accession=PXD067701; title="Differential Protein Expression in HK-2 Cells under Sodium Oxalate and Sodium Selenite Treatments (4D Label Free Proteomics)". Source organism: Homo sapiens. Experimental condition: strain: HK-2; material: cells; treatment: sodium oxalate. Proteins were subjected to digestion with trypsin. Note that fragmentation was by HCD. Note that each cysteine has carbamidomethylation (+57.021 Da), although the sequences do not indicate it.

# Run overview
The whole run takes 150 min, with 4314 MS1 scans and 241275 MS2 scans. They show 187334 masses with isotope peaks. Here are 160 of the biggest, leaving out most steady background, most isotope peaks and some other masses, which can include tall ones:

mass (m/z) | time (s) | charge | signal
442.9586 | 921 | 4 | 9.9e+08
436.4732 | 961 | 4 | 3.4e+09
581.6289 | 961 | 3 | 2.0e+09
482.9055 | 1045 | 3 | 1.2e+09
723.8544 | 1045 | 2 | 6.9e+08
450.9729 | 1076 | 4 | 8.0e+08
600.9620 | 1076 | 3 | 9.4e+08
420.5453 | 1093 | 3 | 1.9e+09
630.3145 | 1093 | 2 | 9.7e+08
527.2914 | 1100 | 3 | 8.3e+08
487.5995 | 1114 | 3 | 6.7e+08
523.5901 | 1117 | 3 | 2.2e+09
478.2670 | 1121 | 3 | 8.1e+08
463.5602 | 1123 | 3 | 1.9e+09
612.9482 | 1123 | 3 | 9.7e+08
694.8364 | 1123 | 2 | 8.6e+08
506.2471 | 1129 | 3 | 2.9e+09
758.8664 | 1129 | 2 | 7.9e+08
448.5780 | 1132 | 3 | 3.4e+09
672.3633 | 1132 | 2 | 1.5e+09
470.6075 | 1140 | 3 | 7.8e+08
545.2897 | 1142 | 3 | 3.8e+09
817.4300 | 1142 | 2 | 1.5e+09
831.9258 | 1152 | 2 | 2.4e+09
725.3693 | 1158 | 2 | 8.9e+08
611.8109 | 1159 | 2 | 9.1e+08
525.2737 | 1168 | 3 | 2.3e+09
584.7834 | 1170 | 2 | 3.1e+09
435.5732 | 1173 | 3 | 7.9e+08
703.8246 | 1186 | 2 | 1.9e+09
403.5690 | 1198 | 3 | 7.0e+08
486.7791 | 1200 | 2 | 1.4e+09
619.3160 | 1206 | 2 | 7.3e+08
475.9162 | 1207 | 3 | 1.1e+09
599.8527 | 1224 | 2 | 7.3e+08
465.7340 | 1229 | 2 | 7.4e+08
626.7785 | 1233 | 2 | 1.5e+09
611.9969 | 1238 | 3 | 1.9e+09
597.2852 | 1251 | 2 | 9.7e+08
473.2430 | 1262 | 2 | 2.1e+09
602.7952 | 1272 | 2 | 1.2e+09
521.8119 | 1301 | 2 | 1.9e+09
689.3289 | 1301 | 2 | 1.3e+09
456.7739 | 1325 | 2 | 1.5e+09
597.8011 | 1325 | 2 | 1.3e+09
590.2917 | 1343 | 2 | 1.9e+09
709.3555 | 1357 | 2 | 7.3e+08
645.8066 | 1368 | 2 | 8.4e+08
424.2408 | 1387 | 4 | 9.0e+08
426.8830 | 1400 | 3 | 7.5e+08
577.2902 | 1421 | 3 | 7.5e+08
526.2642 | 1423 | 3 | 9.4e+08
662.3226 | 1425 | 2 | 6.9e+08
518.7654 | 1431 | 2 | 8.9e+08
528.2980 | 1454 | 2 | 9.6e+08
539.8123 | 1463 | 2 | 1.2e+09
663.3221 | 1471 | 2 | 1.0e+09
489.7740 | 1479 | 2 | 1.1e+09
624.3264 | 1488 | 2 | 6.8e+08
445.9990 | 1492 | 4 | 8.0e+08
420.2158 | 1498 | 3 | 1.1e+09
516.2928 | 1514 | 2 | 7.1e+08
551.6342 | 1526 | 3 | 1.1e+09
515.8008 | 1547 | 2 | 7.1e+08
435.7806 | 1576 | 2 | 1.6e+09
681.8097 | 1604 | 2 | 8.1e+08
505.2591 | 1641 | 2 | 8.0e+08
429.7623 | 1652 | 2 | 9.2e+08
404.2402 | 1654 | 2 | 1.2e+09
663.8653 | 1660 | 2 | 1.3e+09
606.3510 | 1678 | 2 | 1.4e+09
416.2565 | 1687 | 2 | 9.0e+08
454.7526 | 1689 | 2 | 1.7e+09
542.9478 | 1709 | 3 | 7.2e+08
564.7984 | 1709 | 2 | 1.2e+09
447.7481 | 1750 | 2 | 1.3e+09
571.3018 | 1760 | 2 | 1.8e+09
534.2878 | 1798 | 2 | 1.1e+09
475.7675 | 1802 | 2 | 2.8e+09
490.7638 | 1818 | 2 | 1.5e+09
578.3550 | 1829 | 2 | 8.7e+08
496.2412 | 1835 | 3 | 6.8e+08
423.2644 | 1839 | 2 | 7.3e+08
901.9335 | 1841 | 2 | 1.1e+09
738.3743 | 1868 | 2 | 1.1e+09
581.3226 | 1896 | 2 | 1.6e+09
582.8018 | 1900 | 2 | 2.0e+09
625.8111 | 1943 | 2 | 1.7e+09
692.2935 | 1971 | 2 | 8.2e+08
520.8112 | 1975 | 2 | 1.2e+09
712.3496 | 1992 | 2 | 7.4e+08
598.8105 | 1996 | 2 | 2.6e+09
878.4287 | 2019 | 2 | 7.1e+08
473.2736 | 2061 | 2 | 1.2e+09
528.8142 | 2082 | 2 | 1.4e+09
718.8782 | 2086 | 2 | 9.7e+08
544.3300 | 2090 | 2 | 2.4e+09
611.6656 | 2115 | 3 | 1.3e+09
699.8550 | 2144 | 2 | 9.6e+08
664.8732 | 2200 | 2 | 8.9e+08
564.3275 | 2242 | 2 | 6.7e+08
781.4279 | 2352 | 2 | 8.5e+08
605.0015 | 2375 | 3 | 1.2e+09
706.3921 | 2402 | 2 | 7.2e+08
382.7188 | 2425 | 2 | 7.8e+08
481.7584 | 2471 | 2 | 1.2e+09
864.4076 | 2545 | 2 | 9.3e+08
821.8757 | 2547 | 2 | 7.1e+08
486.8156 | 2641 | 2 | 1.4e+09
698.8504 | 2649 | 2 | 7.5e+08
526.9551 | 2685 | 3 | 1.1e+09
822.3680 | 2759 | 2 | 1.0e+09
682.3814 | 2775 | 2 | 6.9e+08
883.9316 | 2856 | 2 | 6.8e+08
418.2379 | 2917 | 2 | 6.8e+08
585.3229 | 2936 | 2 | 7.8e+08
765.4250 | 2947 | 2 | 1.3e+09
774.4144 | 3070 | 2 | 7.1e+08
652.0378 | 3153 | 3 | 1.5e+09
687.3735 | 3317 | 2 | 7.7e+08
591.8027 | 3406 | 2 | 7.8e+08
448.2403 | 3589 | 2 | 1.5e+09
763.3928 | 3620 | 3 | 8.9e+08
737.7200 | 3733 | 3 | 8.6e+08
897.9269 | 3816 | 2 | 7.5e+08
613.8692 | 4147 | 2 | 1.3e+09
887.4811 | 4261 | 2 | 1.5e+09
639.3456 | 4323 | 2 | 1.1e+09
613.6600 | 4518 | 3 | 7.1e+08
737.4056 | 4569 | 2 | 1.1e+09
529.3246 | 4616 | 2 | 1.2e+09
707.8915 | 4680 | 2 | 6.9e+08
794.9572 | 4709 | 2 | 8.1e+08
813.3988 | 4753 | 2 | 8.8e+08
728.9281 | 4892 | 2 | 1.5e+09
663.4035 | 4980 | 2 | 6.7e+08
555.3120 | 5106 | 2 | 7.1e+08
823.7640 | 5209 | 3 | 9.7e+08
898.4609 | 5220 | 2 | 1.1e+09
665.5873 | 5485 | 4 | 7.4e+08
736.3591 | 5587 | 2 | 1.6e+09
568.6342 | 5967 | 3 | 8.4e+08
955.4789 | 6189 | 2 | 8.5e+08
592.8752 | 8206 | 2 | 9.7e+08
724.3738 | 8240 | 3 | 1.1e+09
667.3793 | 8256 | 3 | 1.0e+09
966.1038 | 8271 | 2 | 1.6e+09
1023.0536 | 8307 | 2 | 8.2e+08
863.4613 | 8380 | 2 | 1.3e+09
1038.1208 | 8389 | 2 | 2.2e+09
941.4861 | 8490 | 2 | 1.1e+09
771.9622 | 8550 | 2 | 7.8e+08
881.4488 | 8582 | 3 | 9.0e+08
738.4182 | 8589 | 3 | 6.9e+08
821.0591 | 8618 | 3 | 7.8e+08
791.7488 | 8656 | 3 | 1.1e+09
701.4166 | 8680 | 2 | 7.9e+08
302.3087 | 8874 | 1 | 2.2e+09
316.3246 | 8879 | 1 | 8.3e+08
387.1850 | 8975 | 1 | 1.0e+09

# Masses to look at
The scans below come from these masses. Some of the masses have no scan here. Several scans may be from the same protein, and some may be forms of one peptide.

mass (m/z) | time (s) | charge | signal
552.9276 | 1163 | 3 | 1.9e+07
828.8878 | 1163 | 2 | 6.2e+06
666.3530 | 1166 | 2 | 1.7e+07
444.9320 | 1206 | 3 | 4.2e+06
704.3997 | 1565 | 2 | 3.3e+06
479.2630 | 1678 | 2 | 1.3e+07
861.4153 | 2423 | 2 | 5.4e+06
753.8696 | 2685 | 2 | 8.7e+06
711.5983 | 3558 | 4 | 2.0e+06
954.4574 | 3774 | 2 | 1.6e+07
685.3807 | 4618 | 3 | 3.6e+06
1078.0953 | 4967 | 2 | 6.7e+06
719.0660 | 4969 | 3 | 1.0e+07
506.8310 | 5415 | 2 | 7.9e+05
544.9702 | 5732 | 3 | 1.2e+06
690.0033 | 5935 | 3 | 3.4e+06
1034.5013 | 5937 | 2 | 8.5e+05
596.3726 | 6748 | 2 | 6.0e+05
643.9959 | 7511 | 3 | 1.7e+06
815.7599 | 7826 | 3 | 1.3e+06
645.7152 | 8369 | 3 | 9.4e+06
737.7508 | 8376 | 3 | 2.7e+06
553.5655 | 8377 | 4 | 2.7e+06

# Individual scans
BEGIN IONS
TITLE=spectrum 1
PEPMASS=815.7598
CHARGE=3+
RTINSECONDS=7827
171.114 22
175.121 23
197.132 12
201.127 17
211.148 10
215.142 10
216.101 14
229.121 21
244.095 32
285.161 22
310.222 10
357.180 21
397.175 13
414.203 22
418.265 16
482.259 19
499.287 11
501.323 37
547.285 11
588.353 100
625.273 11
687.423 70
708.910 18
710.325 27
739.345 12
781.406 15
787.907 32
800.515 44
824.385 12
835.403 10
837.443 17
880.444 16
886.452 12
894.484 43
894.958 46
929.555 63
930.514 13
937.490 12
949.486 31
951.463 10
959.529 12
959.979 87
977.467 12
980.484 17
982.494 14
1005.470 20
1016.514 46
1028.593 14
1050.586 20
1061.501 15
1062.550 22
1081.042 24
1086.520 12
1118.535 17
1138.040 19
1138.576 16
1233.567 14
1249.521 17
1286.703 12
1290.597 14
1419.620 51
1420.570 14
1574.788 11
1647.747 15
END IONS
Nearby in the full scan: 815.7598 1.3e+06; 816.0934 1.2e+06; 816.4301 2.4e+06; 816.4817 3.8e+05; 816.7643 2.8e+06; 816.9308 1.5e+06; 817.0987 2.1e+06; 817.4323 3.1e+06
Ions assigned:
959.979,y16 2+
1016.514,y17 2+
787.907,y13 2+
1081.042,y18 2+
171.114,b2
414.203,b4
285.161,b3
357.180,internal LNE
1005.470,b17-H2O 2+
1050.586,y9
837.443,y14 2+
201.127,y4-NH3 2+
418.265,y4
397.175,b4-NH3
1286.703,y11
937.490,y8
1574.788,y13
951.463,y16-NH3 2+
Putative peptide: GLNELMNVCQHVLDKFEASIK
How sure: 99%
Protein: DNA-directed RNA polymerases I and III subunit RPAC2 (POLR1D, P0DPB6)

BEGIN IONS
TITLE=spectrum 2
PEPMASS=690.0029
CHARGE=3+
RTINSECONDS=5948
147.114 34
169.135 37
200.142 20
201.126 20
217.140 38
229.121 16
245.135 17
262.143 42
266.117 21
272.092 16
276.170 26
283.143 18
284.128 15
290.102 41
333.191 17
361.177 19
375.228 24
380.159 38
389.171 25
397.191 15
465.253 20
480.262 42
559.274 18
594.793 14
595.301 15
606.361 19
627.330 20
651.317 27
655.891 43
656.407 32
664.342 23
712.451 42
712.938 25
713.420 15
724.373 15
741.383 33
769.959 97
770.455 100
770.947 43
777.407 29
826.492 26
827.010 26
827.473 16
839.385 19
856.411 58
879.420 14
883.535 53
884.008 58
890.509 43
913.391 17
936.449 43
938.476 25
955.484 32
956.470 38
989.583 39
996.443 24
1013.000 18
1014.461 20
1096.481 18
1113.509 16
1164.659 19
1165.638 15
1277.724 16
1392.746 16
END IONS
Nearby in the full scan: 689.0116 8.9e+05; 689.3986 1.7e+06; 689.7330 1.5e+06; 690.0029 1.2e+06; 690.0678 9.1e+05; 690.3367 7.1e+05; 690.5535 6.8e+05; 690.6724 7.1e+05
Ions assigned:
856.411,y7
480.262,y4
217.140,a2
741.383,y6
955.484,y8
996.443,b9-H2O
1014.461,b9
627.330,y5
839.385,y7-NH3
245.135,b2
333.191,y3
913.391,b8
1113.509,b10
Putative peptide: LMMDGHEVTVVDNFFTGR
How sure: 90%
Protein: UDP-glucuronic acid decarboxylase 1 (UXS1, Q8NBZ7)

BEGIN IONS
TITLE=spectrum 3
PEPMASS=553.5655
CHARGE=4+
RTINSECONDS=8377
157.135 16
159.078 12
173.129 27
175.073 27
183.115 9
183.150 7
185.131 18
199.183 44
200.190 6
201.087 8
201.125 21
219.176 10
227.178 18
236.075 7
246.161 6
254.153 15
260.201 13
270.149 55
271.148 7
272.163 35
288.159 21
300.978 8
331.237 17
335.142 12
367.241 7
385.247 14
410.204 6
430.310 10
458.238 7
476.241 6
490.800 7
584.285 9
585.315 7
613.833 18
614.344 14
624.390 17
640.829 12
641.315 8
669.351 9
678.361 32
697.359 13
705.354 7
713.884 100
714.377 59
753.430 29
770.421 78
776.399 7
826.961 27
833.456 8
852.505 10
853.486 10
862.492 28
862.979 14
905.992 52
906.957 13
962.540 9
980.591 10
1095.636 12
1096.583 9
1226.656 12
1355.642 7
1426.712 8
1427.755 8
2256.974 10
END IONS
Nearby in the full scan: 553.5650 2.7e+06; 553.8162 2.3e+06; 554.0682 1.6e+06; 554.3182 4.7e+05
Ions assigned:
713.884,y13 2+
770.421,y14 2+
270.149,b3-H2O
905.992,y17 2+
199.183,internal LL-CO
272.163,internal LSA
678.361,y12 2+
753.430,y7
862.492,y16 2+
173.129,internal SL-CO
175.073,b2
826.961,y15 2+
288.159,b3
201.125,internal SL
227.178,internal LL
185.131,internal AL
613.833,y11 2+
624.390,y6
331.237,y3
157.135,internal AL-CO
254.153,internal LSA-H2O
385.247,internal LLSA
260.201,y2
159.078,internal SA
1095.636,y10
1226.656,y11
852.505,y8
853.486,y16-H2O 2+
980.591,y9
430.310,y4
183.115,internal SL-H2O
669.351,y12-H2O 2+
962.540,y18 2+
201.087,internal AE
1426.712,y13
490.800,y9 2+
705.354,y13-NH3 2+
476.241,y13 3+
Putative peptide: SSLLSALLAEMDKVEGHVAIK
How sure: 99%
Protein: Multidrug resistance-associated protein 1 (ABCC1, P33527)

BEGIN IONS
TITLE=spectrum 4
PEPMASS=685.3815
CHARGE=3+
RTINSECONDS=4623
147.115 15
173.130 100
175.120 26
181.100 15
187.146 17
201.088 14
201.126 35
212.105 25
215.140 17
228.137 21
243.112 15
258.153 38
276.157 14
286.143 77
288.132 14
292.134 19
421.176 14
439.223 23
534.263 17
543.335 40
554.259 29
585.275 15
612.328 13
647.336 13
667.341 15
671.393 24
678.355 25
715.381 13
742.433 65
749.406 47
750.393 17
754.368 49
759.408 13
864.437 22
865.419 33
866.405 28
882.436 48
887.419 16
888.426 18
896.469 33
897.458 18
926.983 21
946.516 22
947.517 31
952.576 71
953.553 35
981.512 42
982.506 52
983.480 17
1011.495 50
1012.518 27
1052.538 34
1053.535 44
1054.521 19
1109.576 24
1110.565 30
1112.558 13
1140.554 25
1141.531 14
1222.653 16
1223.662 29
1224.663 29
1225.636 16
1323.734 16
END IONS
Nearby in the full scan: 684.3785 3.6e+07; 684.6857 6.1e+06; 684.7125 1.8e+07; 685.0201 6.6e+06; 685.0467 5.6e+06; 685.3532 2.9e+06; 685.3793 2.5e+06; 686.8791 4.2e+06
Ions assigned:
952.576,y9
742.433,y7
543.335,y5
175.120,y1
671.393,y6
292.134,b2
534.263,b4
421.176,b3
647.336,b5
Putative peptide: YQELLVNQNPIAQPLASR
How sure: 99%
Protein: H/ACA ribonucleoprotein complex subunit 2 (NHP2, Q9NX24)

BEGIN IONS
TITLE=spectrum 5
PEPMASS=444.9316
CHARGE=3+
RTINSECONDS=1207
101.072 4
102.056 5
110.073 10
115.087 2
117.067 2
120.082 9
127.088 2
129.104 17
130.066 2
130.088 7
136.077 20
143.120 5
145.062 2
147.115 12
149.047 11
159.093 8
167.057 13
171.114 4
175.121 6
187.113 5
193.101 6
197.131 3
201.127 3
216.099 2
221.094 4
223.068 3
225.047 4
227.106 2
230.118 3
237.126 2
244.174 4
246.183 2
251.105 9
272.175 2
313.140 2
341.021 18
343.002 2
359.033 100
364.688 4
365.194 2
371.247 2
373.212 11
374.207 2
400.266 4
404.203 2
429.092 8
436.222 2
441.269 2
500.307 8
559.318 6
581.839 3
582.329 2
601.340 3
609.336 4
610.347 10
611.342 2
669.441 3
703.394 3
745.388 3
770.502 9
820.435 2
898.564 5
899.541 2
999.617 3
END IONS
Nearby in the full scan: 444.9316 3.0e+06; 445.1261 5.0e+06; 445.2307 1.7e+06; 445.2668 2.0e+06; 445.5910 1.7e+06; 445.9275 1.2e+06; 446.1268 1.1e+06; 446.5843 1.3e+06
Ions assigned:
136.077,imm. Y
129.104,y1-H2O
147.115,y1
610.347,y11 2+
770.502,y7
500.307,y9 2+
130.088,y1-NH3
898.564,y8
143.120,a2
101.072,imm. Q
400.266,y4
171.114,b2
999.617,y9
601.340,y11-H2O 2+
581.839,y10 2+
669.441,y6
246.183,y2
441.269,y8-NH3 2+
Putative peptide: LGYTQTLRPGVK
How sure: 99%
Protein: Non-selective voltage-gated ion channel VDAC3 (VDAC3, Q9Y277)

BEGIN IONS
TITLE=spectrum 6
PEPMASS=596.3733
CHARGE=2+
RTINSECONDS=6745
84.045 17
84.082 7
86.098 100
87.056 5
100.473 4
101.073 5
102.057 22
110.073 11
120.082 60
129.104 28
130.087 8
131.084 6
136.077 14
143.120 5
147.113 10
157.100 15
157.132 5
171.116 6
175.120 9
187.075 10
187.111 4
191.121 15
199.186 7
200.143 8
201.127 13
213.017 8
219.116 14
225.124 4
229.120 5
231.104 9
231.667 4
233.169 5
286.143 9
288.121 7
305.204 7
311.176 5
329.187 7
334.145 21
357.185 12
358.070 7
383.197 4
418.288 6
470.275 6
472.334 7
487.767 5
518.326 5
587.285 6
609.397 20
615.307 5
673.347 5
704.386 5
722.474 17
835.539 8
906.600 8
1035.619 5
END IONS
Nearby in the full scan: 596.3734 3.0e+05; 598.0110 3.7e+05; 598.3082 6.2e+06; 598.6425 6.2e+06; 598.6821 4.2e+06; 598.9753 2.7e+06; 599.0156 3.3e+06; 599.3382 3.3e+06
Ions assigned:
86.098,imm. L/I
129.104,a2
102.057,imm. E
609.397,y5
722.474,y6
84.045,imm. E-H2O
157.100,b2
357.185,b4
110.073,imm. H
286.143,b3
175.120,y1
906.600,y8
329.187,a4
472.334,y4
305.204,y5 2+
418.288,y7 2+
470.275,b5
518.326,y9 2+
Putative peptide: GVEALIHAILR
How sure: 95%
Protein: Junction plakoglobin (JUP, P14923)

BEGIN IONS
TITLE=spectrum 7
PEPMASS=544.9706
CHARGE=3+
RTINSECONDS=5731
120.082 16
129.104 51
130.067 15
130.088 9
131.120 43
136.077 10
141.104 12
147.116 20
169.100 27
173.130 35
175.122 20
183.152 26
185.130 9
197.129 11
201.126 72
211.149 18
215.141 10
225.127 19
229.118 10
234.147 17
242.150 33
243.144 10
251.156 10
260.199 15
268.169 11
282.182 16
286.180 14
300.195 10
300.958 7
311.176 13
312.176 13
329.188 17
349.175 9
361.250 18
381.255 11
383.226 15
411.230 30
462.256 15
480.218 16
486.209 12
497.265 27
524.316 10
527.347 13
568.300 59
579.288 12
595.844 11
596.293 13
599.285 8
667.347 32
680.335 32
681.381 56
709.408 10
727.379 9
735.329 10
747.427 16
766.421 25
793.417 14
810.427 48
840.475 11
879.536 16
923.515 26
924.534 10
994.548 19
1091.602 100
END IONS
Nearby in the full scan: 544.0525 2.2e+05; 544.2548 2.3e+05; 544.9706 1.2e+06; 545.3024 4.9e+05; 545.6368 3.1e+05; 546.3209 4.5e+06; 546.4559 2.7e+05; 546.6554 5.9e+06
Ions assigned:
129.104,y1-H2O
680.335,y6
147.116,y1
234.147,y2
480.218,y4
793.417,y7
579.288,y5
840.475,b7
349.175,y3
130.088,y1-NH3
727.379,b6
Putative peptide: IKPLCDLLTVMDSK
How sure: 90%
Protein: Importin subunit alpha-7 (KPNA6, O60684) (or a close relative)

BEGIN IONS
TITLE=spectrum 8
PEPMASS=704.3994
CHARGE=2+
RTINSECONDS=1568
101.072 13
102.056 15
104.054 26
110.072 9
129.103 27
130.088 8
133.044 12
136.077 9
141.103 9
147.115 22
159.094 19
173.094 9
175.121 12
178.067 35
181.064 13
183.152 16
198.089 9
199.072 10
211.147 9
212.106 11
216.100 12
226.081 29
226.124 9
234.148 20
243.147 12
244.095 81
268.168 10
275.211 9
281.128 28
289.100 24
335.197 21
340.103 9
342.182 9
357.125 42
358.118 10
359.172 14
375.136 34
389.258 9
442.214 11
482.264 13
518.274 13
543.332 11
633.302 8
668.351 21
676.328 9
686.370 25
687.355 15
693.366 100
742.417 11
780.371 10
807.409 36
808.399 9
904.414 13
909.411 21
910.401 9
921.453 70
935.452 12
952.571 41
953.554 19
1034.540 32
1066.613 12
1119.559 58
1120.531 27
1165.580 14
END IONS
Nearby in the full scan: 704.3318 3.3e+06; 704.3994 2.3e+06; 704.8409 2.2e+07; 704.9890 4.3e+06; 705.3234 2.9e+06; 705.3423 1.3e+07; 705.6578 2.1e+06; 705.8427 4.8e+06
Compared with scan 4, the neutral mass is about 646.34 Da lighter. Shared peaks include that scan's y1, y5 and y9.
Ions assigned:
952.571,y9
101.072,imm. Q
1066.613,y10
175.121,y1
543.332,y5
342.182,b3
Putative peptide: VNQNPIAQPLASR
How sure: 70%
Protein: H/ACA ribonucleoprotein complex subunit 2 (NHP2, Q9NX24), if the peptide is right

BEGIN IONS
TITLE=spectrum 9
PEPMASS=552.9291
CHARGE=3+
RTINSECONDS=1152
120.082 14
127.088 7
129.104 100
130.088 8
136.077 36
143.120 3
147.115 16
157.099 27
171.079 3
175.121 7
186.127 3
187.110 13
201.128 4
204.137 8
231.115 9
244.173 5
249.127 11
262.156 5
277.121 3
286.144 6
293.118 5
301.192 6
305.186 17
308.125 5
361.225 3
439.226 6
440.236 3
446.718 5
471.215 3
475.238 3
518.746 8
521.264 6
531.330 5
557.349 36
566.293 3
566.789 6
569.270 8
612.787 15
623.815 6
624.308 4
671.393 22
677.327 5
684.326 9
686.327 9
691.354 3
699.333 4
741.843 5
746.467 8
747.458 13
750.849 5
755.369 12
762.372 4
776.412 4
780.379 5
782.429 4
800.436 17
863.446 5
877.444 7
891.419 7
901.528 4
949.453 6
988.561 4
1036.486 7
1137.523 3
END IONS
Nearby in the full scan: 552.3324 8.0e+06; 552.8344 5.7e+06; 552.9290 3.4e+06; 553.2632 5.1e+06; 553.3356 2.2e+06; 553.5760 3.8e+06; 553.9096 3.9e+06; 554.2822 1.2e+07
Ions assigned:
129.104,a2
136.077,imm. Y
157.099,b2
305.186,y3
147.115,y1
612.787,y12 2+
120.082,imm. F
187.110,y2-NH3
755.369,y7
249.127,internal EF-CO
686.327,y13 2+
684.326,y6
204.137,y2
569.270,y11 2+
130.088,y1-NH3
518.746,y10 2+
1036.486,y10
521.264,y5
286.144,b3
949.453,y9
741.843,y14-H2O 2+
446.718,y8 2+
750.849,y14 2+
277.121,internal EF
186.127,y2-H2O
Putative peptide: GVEFSTSGHAYTDTGK
How sure: 99%
Protein: Non-selective voltage-gated ion channel VDAC3 (VDAC3, Q9Y277)

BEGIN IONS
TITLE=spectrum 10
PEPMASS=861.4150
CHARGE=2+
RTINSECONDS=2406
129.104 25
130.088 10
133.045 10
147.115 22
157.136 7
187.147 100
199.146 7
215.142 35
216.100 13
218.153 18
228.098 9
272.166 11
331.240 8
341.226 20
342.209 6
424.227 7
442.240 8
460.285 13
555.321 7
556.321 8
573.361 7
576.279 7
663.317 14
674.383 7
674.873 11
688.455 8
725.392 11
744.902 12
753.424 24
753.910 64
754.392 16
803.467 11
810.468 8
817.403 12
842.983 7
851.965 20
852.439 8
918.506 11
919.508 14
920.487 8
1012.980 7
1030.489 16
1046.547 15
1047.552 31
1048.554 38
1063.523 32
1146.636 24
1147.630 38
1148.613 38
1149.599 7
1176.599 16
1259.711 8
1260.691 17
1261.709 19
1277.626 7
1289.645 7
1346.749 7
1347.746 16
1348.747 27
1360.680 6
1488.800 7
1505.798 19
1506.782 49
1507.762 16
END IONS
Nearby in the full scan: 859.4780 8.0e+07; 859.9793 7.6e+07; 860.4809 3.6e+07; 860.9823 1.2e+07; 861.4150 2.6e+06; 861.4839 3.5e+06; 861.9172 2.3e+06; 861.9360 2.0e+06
Ions assigned:
1063.523,y9
129.104,y1-H2O
147.115,y1
1176.599,y10
663.317,y5
216.100,b2
130.088,y1-NH3
576.279,y4
Putative peptide: NTDNTLGTEISWENK
How sure: 90%
Protein: Non-selective voltage-gated ion channel VDAC3 (VDAC3, Q9Y277)

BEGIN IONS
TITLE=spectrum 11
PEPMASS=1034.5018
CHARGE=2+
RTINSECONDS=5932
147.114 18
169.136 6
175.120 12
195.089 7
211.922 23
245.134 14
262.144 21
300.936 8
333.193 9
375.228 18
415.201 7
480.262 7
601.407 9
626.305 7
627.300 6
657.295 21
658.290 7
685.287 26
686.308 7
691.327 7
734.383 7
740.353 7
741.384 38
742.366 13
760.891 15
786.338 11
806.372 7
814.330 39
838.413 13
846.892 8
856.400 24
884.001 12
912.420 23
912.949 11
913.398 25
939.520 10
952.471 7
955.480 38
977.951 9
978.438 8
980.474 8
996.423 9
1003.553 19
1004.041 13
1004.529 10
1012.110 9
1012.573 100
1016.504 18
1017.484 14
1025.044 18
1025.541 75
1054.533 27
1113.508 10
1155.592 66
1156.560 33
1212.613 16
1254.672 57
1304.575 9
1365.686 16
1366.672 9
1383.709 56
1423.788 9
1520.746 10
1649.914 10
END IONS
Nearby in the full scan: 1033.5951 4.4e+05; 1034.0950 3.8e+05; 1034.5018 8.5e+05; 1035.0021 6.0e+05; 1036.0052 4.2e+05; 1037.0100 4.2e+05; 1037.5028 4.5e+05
The same neutral mass as scan 2, in a different charge state and at about the same time. The peaks in common include that scan's b2, b8, b10, y3, y4, y6, y7 and y8.
Ions assigned:
1155.592,y10
1254.672,y11
1383.709,y12
814.330,b7
741.384,y6
955.480,y8
1054.533,y9
685.287,b6
913.398,b8
856.400,y7
912.420,y16 2+
657.295,a6
1365.686,y12-H2O
760.891,y13 2+
245.134,b2
838.413,y15-NH3 2+
175.120,y1
786.338,b14-NH3 2+
1520.746,y13
1113.508,b10
1366.672,y12-NH3
333.193,y3
977.951,y17 2+
996.423,b9-H2O
846.892,y15 2+
195.089,internal GH
480.262,y4
Putative peptide: LMMDGHEVTVVDNFFTGR
How sure: 99%
Protein: UDP-glucuronic acid decarboxylase 1 (UXS1, Q8NBZ7)

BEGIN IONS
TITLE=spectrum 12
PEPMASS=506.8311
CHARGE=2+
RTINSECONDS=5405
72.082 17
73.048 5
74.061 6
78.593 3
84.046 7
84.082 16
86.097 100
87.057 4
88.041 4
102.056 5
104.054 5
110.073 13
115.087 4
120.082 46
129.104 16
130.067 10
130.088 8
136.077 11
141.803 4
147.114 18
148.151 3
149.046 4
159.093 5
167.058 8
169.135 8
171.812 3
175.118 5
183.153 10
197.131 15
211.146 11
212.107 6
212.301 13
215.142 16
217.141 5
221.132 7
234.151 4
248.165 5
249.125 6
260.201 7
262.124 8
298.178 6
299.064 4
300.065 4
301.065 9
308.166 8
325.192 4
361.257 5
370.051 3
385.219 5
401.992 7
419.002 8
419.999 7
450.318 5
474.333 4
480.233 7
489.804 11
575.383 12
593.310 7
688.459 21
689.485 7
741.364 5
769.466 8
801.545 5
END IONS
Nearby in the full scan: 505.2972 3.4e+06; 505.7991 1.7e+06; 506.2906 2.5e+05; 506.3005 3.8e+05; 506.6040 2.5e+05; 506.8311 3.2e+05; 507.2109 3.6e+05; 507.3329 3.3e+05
Ions assigned:
86.097,imm. L/I
688.459,y6
147.114,y1
129.104,y1-H2O
84.082,imm. K-NH3
575.383,y5
308.166,b3-NH3
130.088,y1-NH3
74.061,imm. T
212.107,b2
801.545,y7
248.165,y2
87.057,a1
325.192,b3
474.333,y4
Putative peptide: NPLLTLLTK
How sure: 99%
Protein: Importin subunit alpha-7 (KPNA6, O60684)

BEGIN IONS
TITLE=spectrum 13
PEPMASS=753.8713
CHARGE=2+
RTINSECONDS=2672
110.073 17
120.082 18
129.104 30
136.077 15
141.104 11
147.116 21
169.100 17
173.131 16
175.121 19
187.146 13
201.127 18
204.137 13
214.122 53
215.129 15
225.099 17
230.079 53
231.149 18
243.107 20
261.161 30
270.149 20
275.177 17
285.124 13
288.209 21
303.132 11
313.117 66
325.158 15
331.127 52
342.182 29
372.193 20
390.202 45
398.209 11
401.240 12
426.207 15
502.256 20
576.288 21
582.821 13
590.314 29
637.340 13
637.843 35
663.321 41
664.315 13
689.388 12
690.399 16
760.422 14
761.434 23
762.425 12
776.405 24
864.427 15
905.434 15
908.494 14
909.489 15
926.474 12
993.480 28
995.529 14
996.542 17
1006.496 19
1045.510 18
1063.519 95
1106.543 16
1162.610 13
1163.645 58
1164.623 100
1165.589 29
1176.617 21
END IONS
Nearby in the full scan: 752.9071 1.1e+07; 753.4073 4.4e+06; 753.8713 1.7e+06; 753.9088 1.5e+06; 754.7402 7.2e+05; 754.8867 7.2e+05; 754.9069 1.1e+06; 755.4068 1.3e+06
Compared with scan 10, this peptide measures about 215.09 Da lighter. Recurring here: that scan's y1, y4, y5, y9 and y10.
Ions assigned:
1063.519,y9
313.117,b3-H2O
230.079,b2
331.127,b3
390.202,y3
663.321,y5
129.104,y1-H2O
261.161,y2
776.405,y6
147.116,y1
1176.617,y10
576.288,y4
372.193,y3-H2O
1006.496,y8
1045.510,y9-H2O
426.207,b4-H2O
905.434,y7
303.132,a3
Putative peptide: DNTLGTEISWENK
How sure: 99%
Protein: Non-selective voltage-gated ion channel VDAC3 (VDAC3, Q9Y277)

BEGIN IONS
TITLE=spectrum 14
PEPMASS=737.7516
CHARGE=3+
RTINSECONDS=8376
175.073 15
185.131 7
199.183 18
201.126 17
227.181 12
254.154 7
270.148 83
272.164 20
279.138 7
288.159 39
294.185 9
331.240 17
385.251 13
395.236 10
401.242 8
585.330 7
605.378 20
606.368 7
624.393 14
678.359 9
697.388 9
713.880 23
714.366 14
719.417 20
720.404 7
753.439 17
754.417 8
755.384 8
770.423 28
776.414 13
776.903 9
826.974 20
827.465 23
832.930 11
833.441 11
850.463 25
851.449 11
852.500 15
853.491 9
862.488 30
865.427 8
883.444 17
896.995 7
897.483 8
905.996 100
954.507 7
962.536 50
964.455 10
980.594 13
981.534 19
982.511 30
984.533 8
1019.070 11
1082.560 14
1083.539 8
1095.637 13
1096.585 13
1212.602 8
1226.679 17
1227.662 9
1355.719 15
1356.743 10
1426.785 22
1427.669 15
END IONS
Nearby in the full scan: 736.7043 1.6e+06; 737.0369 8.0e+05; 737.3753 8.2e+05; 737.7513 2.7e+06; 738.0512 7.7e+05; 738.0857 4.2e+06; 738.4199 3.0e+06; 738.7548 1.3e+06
The same neutral mass as scan 3, at another charge and at about the same time. Recurring here: that scan's y11, y12 2+, y13 2+, y14 2+, y15 2+, y16 2+, y17 2+ and y18 2+.
Ions assigned:
905.996,y17 2+
270.148,b3-H2O
962.536,y18 2+
288.159,b3
862.488,y16 2+
770.423,y14 2+
713.880,y13 2+
272.164,internal LSA
826.974,y15 2+
201.126,internal SL
331.240,y3
753.439,y7
1226.679,y11
1355.719,y12
852.500,y8
175.073,b2
624.393,y6
1095.637,y10
980.594,y9
385.251,internal LLSA
1019.070,y19 2+
678.359,y12 2+
853.491,y16-H2O 2+
401.242,b4
897.483,y17-NH3 2+
185.131,internal AL
896.995,y17-H2O 2+
254.154,internal LSA-H2O
Putative peptide: SSLLSALLAEMDKVEGHVAIK
How sure: 99%
Protein: Multidrug resistance-associated protein 1 (ABCC1, P33527)

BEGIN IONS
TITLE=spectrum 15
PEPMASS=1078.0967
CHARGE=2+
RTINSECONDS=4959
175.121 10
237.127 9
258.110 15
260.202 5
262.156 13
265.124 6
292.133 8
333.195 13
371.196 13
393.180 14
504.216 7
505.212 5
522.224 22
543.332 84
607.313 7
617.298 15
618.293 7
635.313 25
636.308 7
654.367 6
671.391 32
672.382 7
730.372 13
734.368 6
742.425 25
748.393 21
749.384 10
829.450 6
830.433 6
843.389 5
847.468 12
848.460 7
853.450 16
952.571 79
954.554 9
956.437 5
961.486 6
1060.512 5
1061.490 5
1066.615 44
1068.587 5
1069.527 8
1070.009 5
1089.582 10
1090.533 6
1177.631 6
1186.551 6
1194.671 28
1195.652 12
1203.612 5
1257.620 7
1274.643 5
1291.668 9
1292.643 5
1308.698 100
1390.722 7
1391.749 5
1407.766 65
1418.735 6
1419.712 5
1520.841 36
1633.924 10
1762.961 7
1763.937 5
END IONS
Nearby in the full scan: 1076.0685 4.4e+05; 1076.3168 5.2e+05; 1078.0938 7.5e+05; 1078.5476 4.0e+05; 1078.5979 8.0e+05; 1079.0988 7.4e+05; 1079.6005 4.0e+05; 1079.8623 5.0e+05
Compared with scan 4, this peptide measures about 101.06 Da heavier. Recurring here: scan 4's y1, y5, y6, y7 and y9. Moved by the same mass: scan 4's b2 to 393.180 (b3 here), b3 to 522.224 (b4 here), b4 to 635.313 (b5 here), b5 to 748.393 (b6 here).
Ions assigned:
1308.698,y12
543.332,y5
952.571,y9
1407.766,y13
1066.615,y10
1520.841,y14
671.391,y6
1194.671,y11
635.313,b5
742.425,y7
522.224,b4
748.393,b6
617.298,b5-H2O
258.110,internal QE
393.180,b3
262.156,y2
371.196,internal QEL
333.195,y3
730.372,b6-H2O
847.468,b7
1089.582,b9
1633.924,y15
175.121,y1
1291.668,y12-NH3
237.127,a2
292.133,internal YQ
504.216,b4-H2O
607.313,a5
1390.722,y13-NH3
1762.961,y16
618.293,b5-NH3
961.486,b8
829.450,b7-H2O
265.124,b2
1177.631,y11-NH3
830.433,b7-NH3
654.367,y6-NH3
1203.612,b10
Putative peptide: TYQELLVNQNPIAQPLASR
How sure: 99%
Protein: H/ACA ribonucleoprotein complex subunit 2 (NHP2, Q9NX24)

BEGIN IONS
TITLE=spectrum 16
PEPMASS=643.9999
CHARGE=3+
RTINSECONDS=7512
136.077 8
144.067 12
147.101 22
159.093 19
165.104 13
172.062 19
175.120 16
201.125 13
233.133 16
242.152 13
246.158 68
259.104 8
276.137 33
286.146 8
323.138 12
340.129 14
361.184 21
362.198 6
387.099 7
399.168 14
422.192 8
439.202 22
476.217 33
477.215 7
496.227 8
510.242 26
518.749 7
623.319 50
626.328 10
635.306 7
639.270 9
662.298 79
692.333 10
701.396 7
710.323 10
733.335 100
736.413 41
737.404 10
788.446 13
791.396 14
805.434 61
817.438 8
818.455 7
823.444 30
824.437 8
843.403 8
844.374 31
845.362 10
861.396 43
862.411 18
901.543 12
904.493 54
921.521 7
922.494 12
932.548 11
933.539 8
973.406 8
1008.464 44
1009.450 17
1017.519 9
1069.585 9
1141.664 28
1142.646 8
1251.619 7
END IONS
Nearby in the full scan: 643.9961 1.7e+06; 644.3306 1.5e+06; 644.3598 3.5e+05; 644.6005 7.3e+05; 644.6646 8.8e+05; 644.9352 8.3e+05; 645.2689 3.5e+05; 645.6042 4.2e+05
Ions assigned: no ion series assigned
Putative peptide: unknown

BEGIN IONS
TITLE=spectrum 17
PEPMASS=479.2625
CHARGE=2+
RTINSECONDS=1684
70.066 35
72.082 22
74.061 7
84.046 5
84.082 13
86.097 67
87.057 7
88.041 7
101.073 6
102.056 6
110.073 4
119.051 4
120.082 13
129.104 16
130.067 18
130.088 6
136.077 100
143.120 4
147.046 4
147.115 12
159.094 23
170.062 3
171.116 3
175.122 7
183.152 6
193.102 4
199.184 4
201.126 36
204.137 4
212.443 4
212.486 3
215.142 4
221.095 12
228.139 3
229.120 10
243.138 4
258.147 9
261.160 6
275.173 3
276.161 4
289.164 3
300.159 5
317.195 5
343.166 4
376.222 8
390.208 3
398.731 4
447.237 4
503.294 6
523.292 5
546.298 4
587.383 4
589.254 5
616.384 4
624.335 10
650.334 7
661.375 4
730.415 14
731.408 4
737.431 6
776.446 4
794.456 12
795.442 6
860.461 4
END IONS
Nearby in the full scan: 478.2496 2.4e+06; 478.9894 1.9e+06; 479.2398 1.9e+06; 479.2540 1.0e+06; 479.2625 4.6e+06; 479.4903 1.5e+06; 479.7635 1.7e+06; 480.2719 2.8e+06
Ions assigned:
136.077,imm. Y
86.097,imm. L/I
129.104,y1-H2O
84.082,imm. K-NH3
120.082,imm. F
147.115,y1
794.456,y7
221.095,b2
624.335,y5
258.147,y2-NH3
376.222,y3
74.061,imm. T
130.088,y1-NH3
101.073,imm. Q
737.431,y6
523.292,y4
84.046,imm. Q-NH3
193.102,a2
215.142,internal LT
776.446,y7-H2O
143.120,internal GL-CO
171.116,internal GL
275.173,y2
Putative peptide: YGLTFTQK
How sure: 99%
Protein: Non-selective voltage-gated ion channel VDAC3 (VDAC3, Q9Y277)

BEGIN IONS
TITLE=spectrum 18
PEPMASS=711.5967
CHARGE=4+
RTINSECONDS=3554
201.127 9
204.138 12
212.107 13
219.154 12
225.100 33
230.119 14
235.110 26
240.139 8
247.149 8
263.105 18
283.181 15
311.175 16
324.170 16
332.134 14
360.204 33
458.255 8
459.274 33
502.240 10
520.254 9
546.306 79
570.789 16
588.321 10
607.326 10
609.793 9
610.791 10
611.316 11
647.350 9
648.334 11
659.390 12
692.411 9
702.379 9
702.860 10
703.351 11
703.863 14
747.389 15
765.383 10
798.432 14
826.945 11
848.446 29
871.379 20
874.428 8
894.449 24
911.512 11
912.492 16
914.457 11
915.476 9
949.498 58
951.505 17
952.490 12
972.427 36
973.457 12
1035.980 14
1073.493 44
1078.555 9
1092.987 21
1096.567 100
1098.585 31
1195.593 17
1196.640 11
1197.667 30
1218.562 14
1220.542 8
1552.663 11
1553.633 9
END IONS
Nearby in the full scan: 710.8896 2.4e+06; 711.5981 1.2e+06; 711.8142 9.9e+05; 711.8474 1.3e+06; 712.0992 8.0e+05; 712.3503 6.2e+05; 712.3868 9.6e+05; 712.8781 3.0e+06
Ions assigned:
546.306,y5
459.274,y4
360.204,y3
235.110,a2
1092.987,b20 2+
263.105,b2
1035.980,b19 2+
659.390,y6
502.240,b5-H2O
Putative peptide: DFVSALPDKLDHECAEGGENLSVGQR
How sure: 60%
Protein: Multidrug resistance-associated protein 1 (ABCC1, P33527), if the peptide is right

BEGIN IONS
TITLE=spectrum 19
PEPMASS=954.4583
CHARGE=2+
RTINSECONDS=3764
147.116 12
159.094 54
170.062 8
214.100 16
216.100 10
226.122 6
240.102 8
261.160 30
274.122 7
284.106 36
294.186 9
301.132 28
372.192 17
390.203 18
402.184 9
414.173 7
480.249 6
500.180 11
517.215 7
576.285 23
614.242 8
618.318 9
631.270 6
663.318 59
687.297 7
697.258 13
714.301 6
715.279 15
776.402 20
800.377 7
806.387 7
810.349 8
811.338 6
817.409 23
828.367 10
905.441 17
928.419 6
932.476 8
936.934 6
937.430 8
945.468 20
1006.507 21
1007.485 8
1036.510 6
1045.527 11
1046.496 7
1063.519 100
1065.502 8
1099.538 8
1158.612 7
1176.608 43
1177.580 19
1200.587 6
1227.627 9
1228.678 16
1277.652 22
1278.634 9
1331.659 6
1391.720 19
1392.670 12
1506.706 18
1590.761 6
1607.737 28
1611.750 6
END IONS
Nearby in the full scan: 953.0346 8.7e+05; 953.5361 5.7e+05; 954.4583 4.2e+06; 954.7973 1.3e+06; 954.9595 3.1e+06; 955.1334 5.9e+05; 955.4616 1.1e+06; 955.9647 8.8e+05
Against scan 10, the neutral mass is about 186.09 Da heavier. Shared peaks include that scan's y1, y4, y5, y9 and y10. Moved by the same mass: scan 10's b2 to 402.184 (b3 here).
Ions assigned:
1063.519,y9
663.318,y5
159.094,imm. W
1176.608,y10
284.106,b2-NH3
261.160,y2
301.132,b2
576.285,y4
1277.652,y11
1006.507,y8
776.402,y6
1391.720,y12
1506.706,y13
390.203,y3
905.441,y7
372.192,y3-H2O
715.279,b6-NH3
147.116,y1
500.180,b4-NH3
216.100,internal NT
828.367,b7-NH3
402.184,b3
517.215,b4
1158.612,y10-H2O
274.122,internal SW
1046.496,y9-NH3
1590.761,y14-NH3
714.301,b6-H2O
Putative peptide: WNTDNTLGTEISWENK
How sure: 99%
Protein: Non-selective voltage-gated ion channel VDAC3 (VDAC3, Q9Y277)

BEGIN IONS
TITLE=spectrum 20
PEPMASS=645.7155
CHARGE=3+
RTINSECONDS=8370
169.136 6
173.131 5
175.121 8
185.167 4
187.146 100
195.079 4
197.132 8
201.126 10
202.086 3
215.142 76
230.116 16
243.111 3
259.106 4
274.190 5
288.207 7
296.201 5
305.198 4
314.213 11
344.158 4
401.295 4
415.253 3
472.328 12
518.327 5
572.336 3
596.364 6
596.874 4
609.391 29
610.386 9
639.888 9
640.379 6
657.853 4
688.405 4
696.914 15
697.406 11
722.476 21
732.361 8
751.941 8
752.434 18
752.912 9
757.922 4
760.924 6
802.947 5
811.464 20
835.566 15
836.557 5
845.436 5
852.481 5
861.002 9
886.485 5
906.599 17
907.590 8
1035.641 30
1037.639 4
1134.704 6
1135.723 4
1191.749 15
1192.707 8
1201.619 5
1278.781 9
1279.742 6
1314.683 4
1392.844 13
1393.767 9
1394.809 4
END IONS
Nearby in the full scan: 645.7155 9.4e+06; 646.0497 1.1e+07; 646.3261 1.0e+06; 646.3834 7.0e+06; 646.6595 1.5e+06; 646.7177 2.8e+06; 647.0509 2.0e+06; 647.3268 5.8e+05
Compared with scan 6, the neutral mass is about 743.39 Da heavier. The peaks in common include that scan's y1, y4, y5, y5 2+, y6, y8 and y9 2+.
Ions assigned:
187.146,a2
215.142,b2
1035.641,y9
609.391,y5
722.476,y6
811.464,y15 2+
752.434,y14-NH3 2+
906.599,y8
230.116,internal TQ
696.914,y13 2+
835.566,y7
1191.749,y11
472.328,y4
314.213,b3
201.126,internal VT
639.888,y12 2+
861.002,y16 2+
1278.781,y12
751.941,y14-H2O 2+
175.121,y1
197.132,b2-H2O
288.207,y2
1134.704,y10
596.364,y11 2+
852.481,y16-NH3 2+
173.131,internal VT-CO
296.201,b3-H2O
518.327,y9 2+
802.947,y15-NH3 2+
305.198,y5 2+
688.405,y13-NH3 2+
401.295,y3
344.158,internal TQN
259.106,internal NSG
202.086,internal NS
243.111,internal QN
415.253,b4
Putative peptide: TLVTQNSGVEALIHAILR
How sure: 99%
Protein: Junction plakoglobin (JUP, P14923)

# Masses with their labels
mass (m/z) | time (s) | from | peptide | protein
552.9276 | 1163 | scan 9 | GVEFSTSGHAYTDTGK | VDAC3
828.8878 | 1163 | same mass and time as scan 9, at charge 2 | GVEFSTSGHAYTDTGK | VDAC3
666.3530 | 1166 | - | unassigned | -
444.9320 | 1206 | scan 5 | LGYTQTLRPGVK | VDAC3
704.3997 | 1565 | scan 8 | VNQNPIAQPLASR (uncertain) | NHP2, if the peptide is right
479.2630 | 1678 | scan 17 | YGLTFTQK | VDAC3
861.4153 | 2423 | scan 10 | NTDNTLGTEISWENK | VDAC3
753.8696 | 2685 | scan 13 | DNTLGTEISWENK | VDAC3
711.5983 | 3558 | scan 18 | DFVSALPDKLDHECAEGGENLSVGQR (uncertain) | ABCC1, if the peptide is right
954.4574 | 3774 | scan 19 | WNTDNTLGTEISWENK | VDAC3
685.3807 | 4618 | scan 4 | YQELLVNQNPIAQPLASR | NHP2
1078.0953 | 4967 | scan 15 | TYQELLVNQNPIAQPLASR | NHP2
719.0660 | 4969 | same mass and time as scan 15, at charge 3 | TYQELLVNQNPIAQPLASR | NHP2
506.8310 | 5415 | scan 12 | NPLLTLLTK | KPNA6
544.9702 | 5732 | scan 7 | IKPLCDLLTVMDSK | KPNA6 (or a close relative)
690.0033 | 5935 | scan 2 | LMMDGHEVTVVDNFFTGR | UXS1
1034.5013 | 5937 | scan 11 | LMMDGHEVTVVDNFFTGR | UXS1
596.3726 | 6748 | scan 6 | GVEALIHAILR | JUP
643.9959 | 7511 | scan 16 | unassigned | -
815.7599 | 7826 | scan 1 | GLNELMNVCQHVLDKFEASIK | POLR1D
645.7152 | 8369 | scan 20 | TLVTQNSGVEALIHAILR | JUP
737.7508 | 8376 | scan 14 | SSLLSALLAEMDKVEGHVAIK | ABCC1
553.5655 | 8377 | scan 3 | SSLLSALLAEMDKVEGHVAIK | ABCC1

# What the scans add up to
- Scans 4 and 15: 2 peptides of H/ACA ribonucleoprotein complex subunit 2 (NHP2, Q9NX24). These scans cover residues 23-41 of its 153 residues. Scan 8 may belong here too.
- Scans 5, 9, 10, 13, 17 and 19: 6 peptides of Non-selective voltage-gated ion channel VDAC3 (VDAC3, Q9Y277). These scans cover residues 38-53, 67-90 and 245-256 of its 283 residues.
- Scans 6 and 20: 2 peptides of Junction plakoglobin (JUP, P14923). These scans cover residues 427-444 of its 745 residues.
- Scans 7 and 12: 2 peptides of Importin subunit alpha-7 (KPNA6, O60684). These scans cover residues 212-220 and 423-436 of its 536 residues. 1 of the peptides could also come from a close relative.